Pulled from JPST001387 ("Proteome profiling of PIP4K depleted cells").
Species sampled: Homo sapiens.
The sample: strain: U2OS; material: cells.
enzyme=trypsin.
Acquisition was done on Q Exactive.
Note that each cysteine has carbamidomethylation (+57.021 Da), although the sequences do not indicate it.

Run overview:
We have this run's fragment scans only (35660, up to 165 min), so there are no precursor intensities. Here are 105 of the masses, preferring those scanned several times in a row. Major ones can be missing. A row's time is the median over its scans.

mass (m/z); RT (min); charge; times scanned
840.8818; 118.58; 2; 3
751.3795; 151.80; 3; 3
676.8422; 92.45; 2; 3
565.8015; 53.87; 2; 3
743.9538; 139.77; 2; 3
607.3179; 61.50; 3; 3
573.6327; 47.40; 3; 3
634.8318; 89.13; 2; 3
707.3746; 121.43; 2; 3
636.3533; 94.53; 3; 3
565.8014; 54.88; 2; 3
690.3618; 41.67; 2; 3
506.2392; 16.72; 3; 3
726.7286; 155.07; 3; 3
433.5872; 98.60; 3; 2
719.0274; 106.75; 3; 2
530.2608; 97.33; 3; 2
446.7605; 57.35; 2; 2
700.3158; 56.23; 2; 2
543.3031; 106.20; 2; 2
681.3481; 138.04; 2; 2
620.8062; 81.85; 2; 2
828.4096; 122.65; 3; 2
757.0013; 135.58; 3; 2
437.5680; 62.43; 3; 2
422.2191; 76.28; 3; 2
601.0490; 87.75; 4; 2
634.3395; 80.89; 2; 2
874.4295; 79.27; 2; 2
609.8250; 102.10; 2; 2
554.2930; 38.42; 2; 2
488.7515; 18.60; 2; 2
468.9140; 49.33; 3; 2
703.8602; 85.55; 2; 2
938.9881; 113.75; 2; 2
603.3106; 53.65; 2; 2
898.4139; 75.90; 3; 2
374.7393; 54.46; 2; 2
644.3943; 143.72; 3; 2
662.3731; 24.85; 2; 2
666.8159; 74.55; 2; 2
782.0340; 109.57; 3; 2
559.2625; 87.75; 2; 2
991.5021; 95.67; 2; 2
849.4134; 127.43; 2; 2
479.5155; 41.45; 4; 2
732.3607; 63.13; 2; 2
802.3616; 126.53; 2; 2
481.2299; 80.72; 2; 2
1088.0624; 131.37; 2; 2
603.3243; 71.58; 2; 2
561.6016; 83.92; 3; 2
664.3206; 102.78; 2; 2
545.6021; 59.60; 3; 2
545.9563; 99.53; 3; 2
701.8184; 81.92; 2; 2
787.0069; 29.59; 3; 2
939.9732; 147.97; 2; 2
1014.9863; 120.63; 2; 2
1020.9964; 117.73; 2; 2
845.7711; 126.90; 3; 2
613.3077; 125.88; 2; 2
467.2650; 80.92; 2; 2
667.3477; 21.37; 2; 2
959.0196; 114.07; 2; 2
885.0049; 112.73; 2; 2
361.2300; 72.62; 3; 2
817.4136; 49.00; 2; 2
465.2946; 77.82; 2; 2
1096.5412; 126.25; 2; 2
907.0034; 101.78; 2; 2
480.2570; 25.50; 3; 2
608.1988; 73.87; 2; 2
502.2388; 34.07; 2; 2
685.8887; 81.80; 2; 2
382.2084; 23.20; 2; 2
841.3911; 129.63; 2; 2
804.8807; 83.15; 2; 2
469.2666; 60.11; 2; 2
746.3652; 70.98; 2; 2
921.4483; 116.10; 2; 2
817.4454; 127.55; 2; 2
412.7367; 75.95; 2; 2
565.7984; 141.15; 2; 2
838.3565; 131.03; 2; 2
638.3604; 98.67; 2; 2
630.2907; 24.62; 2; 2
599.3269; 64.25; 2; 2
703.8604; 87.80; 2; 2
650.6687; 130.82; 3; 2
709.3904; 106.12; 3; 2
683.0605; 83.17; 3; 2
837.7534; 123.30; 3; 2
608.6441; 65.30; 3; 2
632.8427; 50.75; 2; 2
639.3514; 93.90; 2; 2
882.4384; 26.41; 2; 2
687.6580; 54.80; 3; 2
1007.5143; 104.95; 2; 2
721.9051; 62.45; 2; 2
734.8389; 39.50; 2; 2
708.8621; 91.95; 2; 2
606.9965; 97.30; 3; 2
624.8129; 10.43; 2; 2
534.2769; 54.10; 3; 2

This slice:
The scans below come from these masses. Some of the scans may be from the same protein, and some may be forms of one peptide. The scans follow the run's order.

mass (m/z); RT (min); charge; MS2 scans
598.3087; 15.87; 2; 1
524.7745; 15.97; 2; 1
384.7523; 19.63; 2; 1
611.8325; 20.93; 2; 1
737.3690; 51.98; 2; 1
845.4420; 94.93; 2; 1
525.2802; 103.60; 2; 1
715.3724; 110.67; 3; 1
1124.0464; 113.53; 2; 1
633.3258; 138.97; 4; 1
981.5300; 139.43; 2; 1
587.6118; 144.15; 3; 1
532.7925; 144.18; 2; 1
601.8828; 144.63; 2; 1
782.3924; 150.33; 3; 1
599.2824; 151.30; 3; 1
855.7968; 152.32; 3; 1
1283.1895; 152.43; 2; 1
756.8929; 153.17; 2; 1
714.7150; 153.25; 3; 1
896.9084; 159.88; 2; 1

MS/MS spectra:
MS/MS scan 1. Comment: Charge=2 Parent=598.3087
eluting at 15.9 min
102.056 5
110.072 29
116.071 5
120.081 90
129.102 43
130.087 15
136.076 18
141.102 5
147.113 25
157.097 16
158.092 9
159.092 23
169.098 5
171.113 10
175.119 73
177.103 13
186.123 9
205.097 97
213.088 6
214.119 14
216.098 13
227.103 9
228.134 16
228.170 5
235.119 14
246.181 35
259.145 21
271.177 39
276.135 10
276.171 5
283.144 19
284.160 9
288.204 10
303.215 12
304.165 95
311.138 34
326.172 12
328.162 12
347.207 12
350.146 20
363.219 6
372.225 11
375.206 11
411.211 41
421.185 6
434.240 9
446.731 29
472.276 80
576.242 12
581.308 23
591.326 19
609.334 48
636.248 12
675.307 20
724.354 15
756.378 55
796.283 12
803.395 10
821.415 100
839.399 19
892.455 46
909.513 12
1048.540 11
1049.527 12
Labelled peaks: immonium E = 102.056; immonium H = 110.072; immonium F = 120.081; y1-H2O = 129.102; y1-NH3 = 130.087; internal-AP-CO = 141.102; y1 = 147.113; internal-GV = 157.097; internal-AP = 169.098; internal-VA = 171.113; a2 = 177.103; b2 = 205.097; internal-PD = 213.088; internal-PE = 227.103; internal-GVA = 228.134; y2-H2O = 228.170; internal-HP = 235.119; y2 = 246.181; a3 = 276.171; b3 = 304.165; internal-PEV = 326.172; a4 = 347.207; internal-PDH = 350.146; b4 = 375.206; y7 2+ = 411.211; internal-APDH = 421.185; y8 2+ = 446.731; y4 = 472.276; internal-PDHPE = 576.242; y5-H2O = 591.326; y5 = 609.334; internal-PDHPEV = 675.307; y7 = 821.415; y8 = 892.455; y10 = 1048.540
Putative peptide: FGVAPDHPEVK - 99%

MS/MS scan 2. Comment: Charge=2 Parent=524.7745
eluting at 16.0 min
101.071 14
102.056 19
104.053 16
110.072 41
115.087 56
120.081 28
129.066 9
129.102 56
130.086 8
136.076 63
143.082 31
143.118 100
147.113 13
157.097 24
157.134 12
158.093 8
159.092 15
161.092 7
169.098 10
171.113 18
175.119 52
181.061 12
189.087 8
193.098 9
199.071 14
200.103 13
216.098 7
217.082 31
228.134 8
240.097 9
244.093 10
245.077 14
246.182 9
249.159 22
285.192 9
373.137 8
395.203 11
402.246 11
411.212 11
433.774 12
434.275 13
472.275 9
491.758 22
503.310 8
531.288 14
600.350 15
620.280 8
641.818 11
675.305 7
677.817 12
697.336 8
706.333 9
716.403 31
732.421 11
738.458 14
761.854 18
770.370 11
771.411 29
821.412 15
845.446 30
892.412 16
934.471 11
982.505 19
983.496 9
Relative to scan 1, the neutral mass is about 147.07 Da lighter. Recurring here: that scan's y1, y2, y4, y7 and y7 2+. Shifted by that mass: that scan's b3 to 157.097 (b2 here), b4 to 228.134 (b3 here).
Labelled peaks: immonium E = 102.056; immonium H = 110.072; a2 = 129.102; y1-NH3 = 130.086; y1 = 147.113; b2 = 157.097; b3 = 228.134; y2 = 246.182; y7 2+ = 411.212; y4 = 472.275; y7 = 821.412
Putative peptide: GVAPDHPEVK - 65%

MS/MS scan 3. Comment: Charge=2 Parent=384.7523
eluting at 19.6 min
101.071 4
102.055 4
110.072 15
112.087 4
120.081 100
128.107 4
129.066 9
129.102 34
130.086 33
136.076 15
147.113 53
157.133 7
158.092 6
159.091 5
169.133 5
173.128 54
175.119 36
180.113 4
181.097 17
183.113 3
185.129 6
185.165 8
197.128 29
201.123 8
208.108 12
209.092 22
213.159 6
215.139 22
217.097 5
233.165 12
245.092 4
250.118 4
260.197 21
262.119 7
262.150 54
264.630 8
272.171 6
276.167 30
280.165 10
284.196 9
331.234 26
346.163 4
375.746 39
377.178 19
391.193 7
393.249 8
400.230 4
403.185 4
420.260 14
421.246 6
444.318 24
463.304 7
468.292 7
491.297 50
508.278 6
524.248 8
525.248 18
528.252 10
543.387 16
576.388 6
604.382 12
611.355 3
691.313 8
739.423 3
Labelled peaks: a1 = 101.071; y1-H2O = 129.102; y1-NH3 = 130.086; y1 = 147.113; b2-H2O = 208.108; b2-NH3 = 209.092; y2 = 260.197; internal-VLA = 284.196; y3 = 331.234; precursor-H2O 2+ = 375.746; b4-H2O = 420.260; b4-NH3 = 421.246; y4 = 444.318; b5-H2O = 491.297; y5 = 543.387; b6-H2O = 604.382
Putative peptide: QPVLAIK - 99%

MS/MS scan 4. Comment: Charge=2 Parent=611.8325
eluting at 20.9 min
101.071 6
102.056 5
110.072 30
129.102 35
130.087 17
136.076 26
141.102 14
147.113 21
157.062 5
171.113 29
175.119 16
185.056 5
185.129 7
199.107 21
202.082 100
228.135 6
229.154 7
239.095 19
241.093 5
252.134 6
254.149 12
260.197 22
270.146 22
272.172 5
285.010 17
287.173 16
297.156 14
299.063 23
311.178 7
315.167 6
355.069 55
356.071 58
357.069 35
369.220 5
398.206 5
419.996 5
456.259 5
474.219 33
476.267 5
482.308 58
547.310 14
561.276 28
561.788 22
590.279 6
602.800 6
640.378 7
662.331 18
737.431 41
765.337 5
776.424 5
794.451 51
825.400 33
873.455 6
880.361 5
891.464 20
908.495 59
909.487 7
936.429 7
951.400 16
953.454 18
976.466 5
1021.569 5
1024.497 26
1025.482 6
Labelled peaks: b2-NH3 = 185.056; b2 = 202.082; y2 = 229.154; a3 = 287.173; b3-H2O = 297.156; b3 = 315.167; y7 2+ = 369.220; y4 = 482.308; y6 = 640.378; y7 = 737.431; y8 = 794.451; y9-NH3 = 891.464; y9 = 908.495
Putative peptide: SNINGPGTPRPL - 99%

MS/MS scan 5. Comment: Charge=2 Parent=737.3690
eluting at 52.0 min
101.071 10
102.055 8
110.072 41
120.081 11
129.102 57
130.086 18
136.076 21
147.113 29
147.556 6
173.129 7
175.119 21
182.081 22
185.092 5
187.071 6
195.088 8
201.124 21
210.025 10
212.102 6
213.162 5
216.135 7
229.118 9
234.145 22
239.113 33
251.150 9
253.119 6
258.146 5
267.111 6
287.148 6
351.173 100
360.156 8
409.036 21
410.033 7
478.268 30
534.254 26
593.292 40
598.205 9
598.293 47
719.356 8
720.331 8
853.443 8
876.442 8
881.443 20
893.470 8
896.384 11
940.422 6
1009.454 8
Labelled peaks: immonium F = 120.081; y1-H2O = 129.102; y1-NH3 = 130.086; y1 = 147.113; y2-H2O = 216.135; y2 = 234.145; b2 = 287.148; internal-PFD = 360.156; y5 = 593.292; b5 = 598.293; y8 = 876.442; b8 = 881.443
Putative peptide: [+43.0058]-SRPVDPSVPFDSK - 35%

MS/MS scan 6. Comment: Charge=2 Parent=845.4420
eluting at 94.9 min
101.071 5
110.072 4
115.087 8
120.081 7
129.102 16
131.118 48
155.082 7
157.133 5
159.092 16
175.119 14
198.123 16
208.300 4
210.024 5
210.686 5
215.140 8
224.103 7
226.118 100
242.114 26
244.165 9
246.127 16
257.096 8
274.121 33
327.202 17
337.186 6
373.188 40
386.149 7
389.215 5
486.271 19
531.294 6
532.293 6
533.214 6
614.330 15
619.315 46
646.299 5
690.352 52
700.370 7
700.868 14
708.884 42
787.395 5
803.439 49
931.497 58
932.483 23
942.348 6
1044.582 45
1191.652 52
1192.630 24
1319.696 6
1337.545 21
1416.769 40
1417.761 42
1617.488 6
Labelled peaks: immonium Q = 101.071; immonium F = 120.081; y1 = 175.119; internal-PQ-CO = 198.123; internal-PQ = 226.118; a2 = 246.127; b2 = 274.121; internal-PQF = 373.188; internal-CPQ = 386.149; internal-PQFL = 486.271; y5 = 532.293; internal-PQFLQ = 614.330; y6 = 619.315; b5 = 646.299; y7 = 690.352; y13-NH3 2+ = 700.370; y13 2+ = 708.884; y8 = 803.439; y9 = 931.497; y10 = 1044.582; y11 = 1191.652; y12 = 1319.696; y13 = 1416.769; y13 M+1 = 1417.761
Putative peptide: LCPQFLQLASANTAR - 99%

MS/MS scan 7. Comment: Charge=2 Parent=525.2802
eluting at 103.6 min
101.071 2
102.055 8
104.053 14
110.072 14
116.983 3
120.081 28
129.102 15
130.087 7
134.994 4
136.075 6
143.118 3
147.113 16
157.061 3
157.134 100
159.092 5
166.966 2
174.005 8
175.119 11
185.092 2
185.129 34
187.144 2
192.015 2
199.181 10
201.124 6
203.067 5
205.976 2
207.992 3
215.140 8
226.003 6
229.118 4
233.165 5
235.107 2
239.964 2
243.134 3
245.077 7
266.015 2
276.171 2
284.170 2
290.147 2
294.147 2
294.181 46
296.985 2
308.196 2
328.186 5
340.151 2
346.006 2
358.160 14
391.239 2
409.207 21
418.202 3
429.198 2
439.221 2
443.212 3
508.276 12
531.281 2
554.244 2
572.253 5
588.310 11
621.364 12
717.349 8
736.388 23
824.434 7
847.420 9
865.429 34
Labelled peaks: immonium E = 102.055; immonium F = 120.081; y1-H2O = 129.102; y1-NH3 = 130.087; y1 = 147.113; a2 = 157.134; b2 = 185.129; internal-DL-CO = 201.124; internal-LE-CO = 215.140; internal-DL = 229.118; internal-LE = 243.134; internal-ED = 245.077; y2-H2O = 276.171; y2 = 294.181; internal-DLV = 328.186; internal-LED-H2O = 340.151; internal-LED = 358.160; y3 = 409.207; b4 = 429.198; internal-DLVD = 443.212; y4 = 508.276; y5 = 621.364; y6 = 736.388; y7-H2O = 847.420; y7 = 865.429
Putative peptide: ALEDLVDFK - 99%

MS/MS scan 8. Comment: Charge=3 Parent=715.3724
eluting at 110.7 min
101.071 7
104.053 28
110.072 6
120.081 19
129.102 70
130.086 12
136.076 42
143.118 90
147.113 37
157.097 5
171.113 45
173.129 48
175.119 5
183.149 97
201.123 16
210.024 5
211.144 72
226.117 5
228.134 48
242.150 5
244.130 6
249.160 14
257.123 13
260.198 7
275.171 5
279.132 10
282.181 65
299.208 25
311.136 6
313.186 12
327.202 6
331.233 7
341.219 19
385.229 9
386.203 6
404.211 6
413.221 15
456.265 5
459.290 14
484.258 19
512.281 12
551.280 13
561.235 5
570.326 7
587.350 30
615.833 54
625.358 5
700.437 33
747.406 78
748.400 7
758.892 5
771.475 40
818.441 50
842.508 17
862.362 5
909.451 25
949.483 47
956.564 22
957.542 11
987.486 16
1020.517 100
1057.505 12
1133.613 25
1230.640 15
Labelled peaks: immonium Q = 101.071; immonium M = 104.053; y1-H2O = 129.102; y1-NH3 = 130.086; a2 = 143.118; y1 = 147.113; b2 = 171.113; b3 = 228.134; internal-NAA = 257.123; y2 = 260.198; a4 = 299.208; internal-AIQ = 313.186; b4 = 327.202; y3 = 331.233; y4 = 459.290; y5-NH3 = 570.326; y5 = 587.350; y6 = 700.437; y14 2+ = 758.892; y7 = 771.475; y8 = 842.508; y17 2+ = 909.451; y9 = 956.564; y19 2+ = 987.486; b11 = 1057.505
Putative peptide: GLGVDSVDKDAMNAAIQQAIK - 99%
Further peaks fit a co-eluting peptide: SIPLAMAPVFEQK, charge 2, m/z 715.89; its peaks: b2 = 201.123; y2 = 275.171; y3 = 404.211; y4 = 551.280; y6 = 747.406; y7 = 818.441; y8 = 949.483; y9 = 1020.517

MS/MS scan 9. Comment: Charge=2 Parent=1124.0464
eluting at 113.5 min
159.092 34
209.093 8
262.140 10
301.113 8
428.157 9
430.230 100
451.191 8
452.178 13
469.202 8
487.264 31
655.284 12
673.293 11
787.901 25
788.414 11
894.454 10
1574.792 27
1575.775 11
Labelled peaks: immonium W = 159.092; y2 = 262.140; b4-H2O = 428.157; y4 = 430.230; b7-H2O = 655.284; b7 = 673.293; y15 2+ = 787.901; y8 = 894.454; y15 = 1574.792
Putative peptide: GDWSVGAPGGVQEITYTVPADK - 60%

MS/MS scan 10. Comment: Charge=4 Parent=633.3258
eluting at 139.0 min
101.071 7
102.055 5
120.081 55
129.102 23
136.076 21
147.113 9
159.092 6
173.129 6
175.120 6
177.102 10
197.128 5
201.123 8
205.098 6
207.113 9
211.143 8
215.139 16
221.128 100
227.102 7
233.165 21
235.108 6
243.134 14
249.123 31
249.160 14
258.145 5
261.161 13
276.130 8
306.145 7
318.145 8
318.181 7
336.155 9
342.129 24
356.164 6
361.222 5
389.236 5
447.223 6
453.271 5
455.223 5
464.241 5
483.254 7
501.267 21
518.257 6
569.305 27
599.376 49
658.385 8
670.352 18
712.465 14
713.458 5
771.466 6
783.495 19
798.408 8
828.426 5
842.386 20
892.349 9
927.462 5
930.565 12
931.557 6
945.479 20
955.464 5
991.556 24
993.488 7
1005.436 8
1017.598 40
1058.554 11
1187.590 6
Labelled peaks: immonium Q = 101.071; immonium E = 102.055; immonium F = 120.081; y1-H2O = 129.102; y1 = 147.113; internal-GFI = 318.181; internal-PED = 342.129; internal-GFIE = 447.223; y4-NH3 = 455.223; y8-H2O 2+ = 464.241; y12 3+ = 483.254; b5 = 501.267; internal-ELFQ = 518.257; y5 = 569.305; y6 = 670.352; y7 = 798.408; b8 = 842.386; y8-H2O = 927.462; y8 = 945.479; b9 = 955.464; y9 = 1058.554; y10 = 1187.590
Putative peptide: GKSEVPEDLAGFIELFQTPSHTK - 99%

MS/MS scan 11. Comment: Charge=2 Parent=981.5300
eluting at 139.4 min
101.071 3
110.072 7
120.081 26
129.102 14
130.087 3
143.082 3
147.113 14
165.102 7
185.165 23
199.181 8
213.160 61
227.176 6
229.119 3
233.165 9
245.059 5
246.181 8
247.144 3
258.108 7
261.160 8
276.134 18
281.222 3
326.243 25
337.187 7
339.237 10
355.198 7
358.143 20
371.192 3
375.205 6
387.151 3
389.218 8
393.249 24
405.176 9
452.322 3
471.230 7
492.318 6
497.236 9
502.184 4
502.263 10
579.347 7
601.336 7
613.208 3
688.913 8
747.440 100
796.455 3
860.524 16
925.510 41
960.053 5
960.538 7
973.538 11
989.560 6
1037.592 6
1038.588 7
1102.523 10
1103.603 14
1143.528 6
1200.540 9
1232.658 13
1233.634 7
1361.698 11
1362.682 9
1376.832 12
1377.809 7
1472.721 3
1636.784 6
Labelled peaks: immonium Q = 101.071; immonium F = 120.081; y1-H2O = 129.102; y1-NH3 = 130.087; y1 = 147.113; a2 = 185.165; internal-LI-CO = 199.181; b2 = 213.160; internal-LI = 227.176; internal-IF-CO = 233.165; y2 = 246.181; internal-VF = 247.144; internal-QE = 258.108; internal-IF = 261.160; internal-FQ = 276.134; b3 = 326.243; internal-PASV = 355.198; internal-QEE = 387.151; internal-IFQ = 389.218; y3 = 393.249; internal-FQE = 405.176; y4 = 492.318; internal-PASVF = 502.263; y5 = 579.347; internal-PASVFV = 601.336; y7 = 747.440; y8 = 860.524; y9 = 989.560; y10 = 1103.603; y11 = 1232.658; y12 = 1361.698; y13-NH3 = 1472.721
Putative peptide: VLIFQEENEIPASVFVK - 99%

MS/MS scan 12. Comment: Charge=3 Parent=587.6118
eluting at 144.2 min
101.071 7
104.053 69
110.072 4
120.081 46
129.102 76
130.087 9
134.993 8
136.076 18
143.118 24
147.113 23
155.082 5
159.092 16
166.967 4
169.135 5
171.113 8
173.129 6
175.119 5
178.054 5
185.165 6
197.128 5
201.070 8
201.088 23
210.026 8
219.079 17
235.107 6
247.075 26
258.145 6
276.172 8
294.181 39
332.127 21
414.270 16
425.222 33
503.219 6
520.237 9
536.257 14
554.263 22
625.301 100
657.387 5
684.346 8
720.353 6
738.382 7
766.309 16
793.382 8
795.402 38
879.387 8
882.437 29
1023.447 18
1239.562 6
Labelled peaks: immonium M = 104.053; immonium F = 120.081; y1-H2O = 129.102; y1-NH3 = 130.087; internal-GI-CO = 143.118; y1 = 147.113; internal-GI = 171.113; internal-AE = 201.088; a2 = 219.079; b2 = 247.075; internal-KE = 258.145; y2-H2O = 276.172; y2 = 294.181; internal-AEM = 332.127; y3 = 425.222; b9-H2O 2+ = 503.219; internal-DFKE = 520.237; y4-H2O = 536.257; y4 = 554.263; y5 = 625.301; y12 2+ = 684.346; y6 = 738.382; b6 = 766.309; y7 = 795.402; b7 = 879.387; y8 = 882.437; b9 = 1023.447
Putative peptide: MDFKEDLSGIAEMFK - 99%

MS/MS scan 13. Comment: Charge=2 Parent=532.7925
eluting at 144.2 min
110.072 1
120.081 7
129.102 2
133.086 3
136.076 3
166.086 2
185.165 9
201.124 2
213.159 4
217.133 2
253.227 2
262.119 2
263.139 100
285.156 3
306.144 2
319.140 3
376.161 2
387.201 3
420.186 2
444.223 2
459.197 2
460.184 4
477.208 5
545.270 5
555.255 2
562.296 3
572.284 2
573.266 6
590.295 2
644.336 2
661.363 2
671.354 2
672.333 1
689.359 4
Labelled peaks: immonium F = 120.081; y1 = 166.086; a2 = 185.165; internal-VT = 201.124; b2 = 213.159; internal-FN = 262.119; y2 = 263.139; internal-NGI = 285.156; internal-TGF = 306.144; internal-GFN = 319.140; internal-GFNG = 376.161; internal-TGFN = 420.186; a7 = 661.363; b7-H2O = 671.354; b7-NH3 = 672.333; b7 = 689.359
Putative peptide: IVTGFNGIPF - 70%

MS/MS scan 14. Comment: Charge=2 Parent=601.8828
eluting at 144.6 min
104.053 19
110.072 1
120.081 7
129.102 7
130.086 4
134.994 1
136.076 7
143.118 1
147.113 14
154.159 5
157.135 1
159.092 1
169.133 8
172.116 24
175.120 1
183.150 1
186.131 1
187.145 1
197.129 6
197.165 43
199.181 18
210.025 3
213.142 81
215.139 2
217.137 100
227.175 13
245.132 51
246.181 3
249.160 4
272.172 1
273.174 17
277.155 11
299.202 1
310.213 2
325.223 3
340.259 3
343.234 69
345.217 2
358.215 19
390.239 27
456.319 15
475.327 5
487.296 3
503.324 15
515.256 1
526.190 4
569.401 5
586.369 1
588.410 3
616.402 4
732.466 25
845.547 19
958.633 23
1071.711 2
Labelled peaks: immonium M = 104.053; y1-H2O = 129.102; y1-NH3 = 130.086; immonium Y = 136.076; y1 = 147.113; internal-PV-CO = 169.133; internal-PV = 197.129; internal-IL-CO = 199.181; a2 = 217.137; internal-IL = 227.175; b2 = 245.132; y2 = 246.181; internal-IY-CO = 249.160; internal-IY = 277.155; internal-LPV = 310.213; y3-H2O = 325.223; internal-ILI = 340.259; y3 = 343.234; b3 = 358.215; internal-LIY = 390.239; y4 = 456.319; internal-ILIY = 503.324; y5 = 569.401; y6 = 732.466; y7 = 845.547; y8 = 958.633; y9 = 1071.711
Putative peptide: MILIYLLPVK - 99%

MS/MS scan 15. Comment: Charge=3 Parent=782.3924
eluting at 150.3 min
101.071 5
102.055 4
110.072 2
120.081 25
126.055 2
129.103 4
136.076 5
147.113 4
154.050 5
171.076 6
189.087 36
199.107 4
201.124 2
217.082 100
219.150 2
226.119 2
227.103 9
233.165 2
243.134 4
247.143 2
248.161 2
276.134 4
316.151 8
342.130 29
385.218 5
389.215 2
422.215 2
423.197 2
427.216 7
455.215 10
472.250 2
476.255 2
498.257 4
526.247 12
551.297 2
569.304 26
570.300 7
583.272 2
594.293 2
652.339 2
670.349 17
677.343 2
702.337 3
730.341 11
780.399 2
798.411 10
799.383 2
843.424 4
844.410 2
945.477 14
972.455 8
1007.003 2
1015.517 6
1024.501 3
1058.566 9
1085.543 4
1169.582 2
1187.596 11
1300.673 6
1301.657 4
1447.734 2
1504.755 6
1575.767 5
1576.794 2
Against scan 10, the neutral mass is about 185.12 Da lighter. Shared peaks include that scan's y1, y5, y6, y7, y8, y9 and y10. Moved by the same mass: that scan's b5 to 316.151 (b3 here).
Labelled peaks: immonium Q = 101.071; immonium E = 102.055; immonium H = 110.072; immonium F = 120.081; y1-H2O = 129.103; y1 = 147.113; a2 = 189.087; internal-TP = 199.107; b2 = 217.082; internal-PE = 227.103; internal-IE = 243.134; y2 = 248.161; internal-FQ = 276.134; b3 = 316.151; internal-PED = 342.130; y3 = 385.218; internal-LFQ = 389.215; internal-TPSH = 423.197; internal-EVPE = 455.215; y4 = 472.250; internal-PEDLA = 526.247; y5-H2O = 551.297; y5 = 569.304; internal-PEDLAG = 583.272; y6-H2O = 652.339; y6 = 670.349; y18 3+ = 677.343; y7-H2O = 780.399; y7 = 798.411; y8 = 945.477; y18-NH3 2+ = 1007.003; y18 2+ = 1015.517; y9 = 1058.566; y10-H2O = 1169.582; y10 = 1187.596; y11 = 1300.673; y12 = 1447.734; y13 = 1504.755
Putative peptide: SEVPEDLAGFIELFQTPSHTK - 99%

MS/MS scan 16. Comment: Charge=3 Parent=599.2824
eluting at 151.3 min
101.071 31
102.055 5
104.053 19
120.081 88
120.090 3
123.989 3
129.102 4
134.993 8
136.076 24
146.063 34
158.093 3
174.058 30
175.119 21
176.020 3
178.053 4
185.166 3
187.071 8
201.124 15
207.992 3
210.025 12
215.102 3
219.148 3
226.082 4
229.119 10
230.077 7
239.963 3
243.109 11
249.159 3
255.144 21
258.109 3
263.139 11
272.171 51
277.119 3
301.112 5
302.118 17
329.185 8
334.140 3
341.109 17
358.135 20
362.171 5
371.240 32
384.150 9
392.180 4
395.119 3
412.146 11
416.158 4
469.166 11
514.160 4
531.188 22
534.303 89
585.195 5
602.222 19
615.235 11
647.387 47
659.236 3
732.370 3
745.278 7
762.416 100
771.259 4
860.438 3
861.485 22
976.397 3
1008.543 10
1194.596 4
Labelled peaks: immonium Q = 101.071; immonium E = 102.055; immonium M = 104.053; immonium F = 120.081; immonium Y = 136.076; a1 = 146.063; y1-NH3 = 158.093; b1 = 174.058; y1 = 175.119; internal-DA = 187.071; internal-DL-CO = 201.124; internal-VD = 215.102; internal-DL = 229.119; internal-ND = 230.077; internal-QN = 243.109; y2-NH3 = 255.144; internal-AGE = 258.109; internal-YV = 263.139; y2 = 272.171; internal-EF = 277.119; internal-NDA = 301.112; b2 = 302.118; internal-GEF = 334.140; internal-QND = 358.135; internal-FVD = 362.171; y3 = 371.240; internal-DLY = 392.180; b3 = 416.158; b4-NH3 = 514.160; b4 = 531.188; y4 = 534.303; b5-NH3 = 585.195; b5 = 602.222; y5 = 647.387; b6 = 659.236; y6 = 762.416; b7-NH3 = 771.259; y7 = 861.485; y8 = 1008.543
Putative peptide: [+42.0106]-MQNDAGEFVDLYVPR - 99%

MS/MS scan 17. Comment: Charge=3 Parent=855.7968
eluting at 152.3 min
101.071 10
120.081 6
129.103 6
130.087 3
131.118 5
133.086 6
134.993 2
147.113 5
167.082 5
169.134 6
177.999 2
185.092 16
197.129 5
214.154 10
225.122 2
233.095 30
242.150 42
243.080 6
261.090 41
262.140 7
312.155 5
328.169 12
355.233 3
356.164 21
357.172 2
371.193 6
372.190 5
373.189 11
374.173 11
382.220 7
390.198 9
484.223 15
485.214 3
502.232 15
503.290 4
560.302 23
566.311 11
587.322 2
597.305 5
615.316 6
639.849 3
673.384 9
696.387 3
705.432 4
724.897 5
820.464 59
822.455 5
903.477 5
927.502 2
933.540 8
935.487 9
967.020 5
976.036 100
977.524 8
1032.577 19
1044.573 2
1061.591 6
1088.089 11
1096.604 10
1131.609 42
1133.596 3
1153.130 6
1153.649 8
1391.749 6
Labelled peaks: immonium Q = 101.071; immonium F = 120.081; y1-H2O = 129.103; y1-NH3 = 130.087; y1 = 147.113; internal-PV-CO = 169.134; internal-PV = 197.129; internal-IQ-CO = 214.154; a2 = 233.095; internal-IQ = 242.150; b2-H2O = 243.080; b2 = 261.090; y2 = 262.140; internal-DPV = 312.155; internal-IQL = 355.233; b3-H2O = 356.164; y3-H2O = 372.190; internal-MIQ = 373.189; b3 = 374.173; internal-PGAR = 382.220; y3 = 390.198; b4-H2O = 484.223; b4 = 502.232; y5 = 560.302; y10 2+ = 566.311; a5 = 587.322; b5-H2O = 597.305; b5 = 615.316; y6 = 673.384; y7 = 820.464; y17 2+ = 927.502; y8 = 935.487; y18-H2O 2+ = 967.020; y18 2+ = 976.036; y19 2+ = 1032.577; y20-NH3 2+ = 1088.089; y20 2+ = 1096.604; y10 = 1131.609
Putative peptide: EMIQLPGARPILDPVDFLGLQDK - 99%

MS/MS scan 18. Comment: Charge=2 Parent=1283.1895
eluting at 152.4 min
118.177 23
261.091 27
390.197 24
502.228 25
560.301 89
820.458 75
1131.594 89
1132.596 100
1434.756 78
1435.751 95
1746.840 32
Same neutral mass as scan 17, in a different charge state and at about the same time. Recurring here: scan 17's b2, b4, y3, y5, y7 and y10.
Labelled peaks: b2 = 261.091; y3 = 390.197; b4 = 502.228; y5 = 560.301; y7 = 820.458; y10 = 1131.594; y10 M+1 = 1132.596; b13 = 1434.756; b13 M+1 = 1435.751
Putative peptide: EMIQLPGARPILDPVDFLGLQDK - 90%

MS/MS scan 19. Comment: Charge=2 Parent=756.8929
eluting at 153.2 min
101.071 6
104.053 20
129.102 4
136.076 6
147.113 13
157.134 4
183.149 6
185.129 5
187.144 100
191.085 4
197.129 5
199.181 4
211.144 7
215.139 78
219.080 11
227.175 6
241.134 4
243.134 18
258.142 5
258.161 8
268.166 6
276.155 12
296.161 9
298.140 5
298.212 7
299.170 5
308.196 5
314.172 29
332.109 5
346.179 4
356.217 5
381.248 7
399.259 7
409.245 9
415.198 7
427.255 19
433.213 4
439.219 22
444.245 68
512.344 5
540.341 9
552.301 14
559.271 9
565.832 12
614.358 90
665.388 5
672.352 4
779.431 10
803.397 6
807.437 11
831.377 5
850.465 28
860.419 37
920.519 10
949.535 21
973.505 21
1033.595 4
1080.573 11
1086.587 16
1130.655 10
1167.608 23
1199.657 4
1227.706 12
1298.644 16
Labelled peaks: immonium M = 104.053; y1-H2O = 129.102; immonium Y = 136.076; y1 = 147.113; a2 = 187.144; internal-MS-CO = 191.085; b2-H2O = 197.129; internal-LL-CO = 199.181; b2 = 215.139; internal-MS = 219.080; internal-LL = 227.175; y2-H2O = 258.142; y2 = 276.155; internal-ANL = 299.170; b3 = 346.179; b4-H2O = 415.198; b4 = 433.213; y3 = 439.219; y4 = 552.301; y5 = 665.388; y6 = 779.431; b8-NH3 = 831.377; y7 = 850.465; y8 = 949.535; y9 = 1080.573; y10 = 1167.608; y11 = 1298.644
Putative peptide: TLMSMVANLLYEK - 99%

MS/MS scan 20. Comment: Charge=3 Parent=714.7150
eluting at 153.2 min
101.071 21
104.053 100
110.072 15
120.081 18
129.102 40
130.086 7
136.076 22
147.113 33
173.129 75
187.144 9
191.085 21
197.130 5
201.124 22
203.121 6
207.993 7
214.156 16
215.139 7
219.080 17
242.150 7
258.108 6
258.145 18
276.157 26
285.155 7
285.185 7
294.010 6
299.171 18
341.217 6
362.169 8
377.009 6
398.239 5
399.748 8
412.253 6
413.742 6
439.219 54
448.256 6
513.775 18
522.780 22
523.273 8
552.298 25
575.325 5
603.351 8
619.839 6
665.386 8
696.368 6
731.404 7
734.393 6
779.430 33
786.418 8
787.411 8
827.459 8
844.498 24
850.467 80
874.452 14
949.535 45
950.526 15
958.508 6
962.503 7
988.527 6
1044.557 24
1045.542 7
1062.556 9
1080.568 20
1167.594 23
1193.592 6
Relative to scan 19, the neutral mass is about 629.35 Da heavier. The peaks in common include scan 19's y3, y4, y5, y6, y7, y8, y9 and y10. Moved by the same mass: scan 19's b2 to 844.498 (b7 here), b4 to 1062.556 (b9 here).
Labelled peaks: a1 = 101.071; immonium M = 104.053; y1-H2O = 129.102; y1-NH3 = 130.086; immonium Y = 136.076; y1 = 147.113; internal-TL-CO = 187.144; internal-MS-CO = 191.085; internal-TL-H2O = 197.130; a2 = 214.156; internal-TL = 215.139; internal-MS = 219.080; b2 = 242.150; y2-H2O = 258.145; y2 = 276.157; internal-VAN = 285.155; internal-ANL = 299.171; internal-NLL = 341.217; internal-PYT = 362.169; internal-VANL = 398.239; internal-ANLL = 412.253; b7-H2O 2+ = 413.742; y3 = 439.219; b9-H2O 2+ = 522.780; b9-NH3 2+ = 523.273; y4 = 552.298; y5 = 665.386; b6 = 731.404; y6 = 779.430; b14-NH3 2+ = 787.411; b7-NH3 = 827.459; b7 = 844.498; y7 = 850.467; y8 = 949.535; b8-NH3 = 958.508; b9-H2O = 1044.557; b9-NH3 = 1045.542; b9 = 1062.556; y9 = 1080.568; y10 = 1167.594; b10 = 1193.592
Putative peptide: QIKPYTLMSMVANLLYEK - 99%

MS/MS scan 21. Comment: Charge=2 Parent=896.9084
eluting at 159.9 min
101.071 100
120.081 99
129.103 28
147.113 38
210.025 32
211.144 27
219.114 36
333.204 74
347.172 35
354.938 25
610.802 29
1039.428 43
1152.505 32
Labelled peaks: immonium F = 120.081; y1-H2O = 129.103; y1 = 147.113; b9 = 1039.428; b10 = 1152.505
Putative peptide: M[+15.9949]DFKEDLSGIAEM[+15.9949]FK - 60%

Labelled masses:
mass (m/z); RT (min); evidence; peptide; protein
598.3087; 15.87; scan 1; FGVAPDHPEVK; FDXR
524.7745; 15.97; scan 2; GVAPDHPEVK (uncertain); FDXR, if the peptide is right
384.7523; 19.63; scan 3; QPVLAIK; RPA1
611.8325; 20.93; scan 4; SNINGPGTPRPL; PPP4R2
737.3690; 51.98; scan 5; [+43.0058]-SRPVDPSVPFDSK (only a guess); FDXR, if the peptide is right
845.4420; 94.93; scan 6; LCPQFLQLASANTAR; STAMBP
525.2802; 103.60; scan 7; ALEDLVDFK; MKI67
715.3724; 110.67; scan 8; GLGVDSVDKDAMNAAIQQAIK; ZNF622
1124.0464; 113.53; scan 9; GDWSVGAPGGVQEITYTVPADK (uncertain); FUBP3, if the peptide is right
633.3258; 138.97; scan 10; GKSEVPEDLAGFIELFQTPSHTK; MKI67
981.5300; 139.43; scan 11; VLIFQEENEIPASVFVK; CAVIN2
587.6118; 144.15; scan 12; MDFKEDLSGIAEMFK; MKI67
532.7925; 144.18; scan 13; IVTGFNGIPF (uncertain); PPP4R2, if the peptide is right
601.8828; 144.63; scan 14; MILIYLLPVK; PCID2
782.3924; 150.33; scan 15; SEVPEDLAGFIELFQTPSHTK; MKI67
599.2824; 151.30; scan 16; [+42.0106]-MQNDAGEFVDLYVPR; RPS21
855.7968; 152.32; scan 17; EMIQLPGARPILDPVDFLGLQDK; FDXR
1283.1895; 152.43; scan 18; EMIQLPGARPILDPVDFLGLQDK; FDXR
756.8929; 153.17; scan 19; TLMSMVANLLYEK; PSMB3
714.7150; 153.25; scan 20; QIKPYTLMSMVANLLYEK; PSMB3
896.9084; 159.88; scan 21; M[+15.9949]DFKEDLSGIAEM[+15.9949]FK (uncertain); MKI67, if the peptide is right

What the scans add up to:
- Scans 1, 17 and 18: 2 peptides of NADPH:adrenodoxin oxidoreductase, mitochondrial (FDXR, P22570). These scans cover residues 80-90 and 243-265 of its 491 residues. Scans 2 and 5 may belong here too.
- Scans 7, 10, 12 and 15: 4 peptides of Proliferation marker protein Ki-67 (MKI67, P46013). These scans cover residues 746-760, 1702-1724 and 2555-2563 of its 3256 residues. Scan 21 may belong here too.
- Scans 19 and 20: 2 peptides of Proteasome subunit beta type-3 (PSMB3, P49720). These scans cover residues 81-98 of its 205 residues.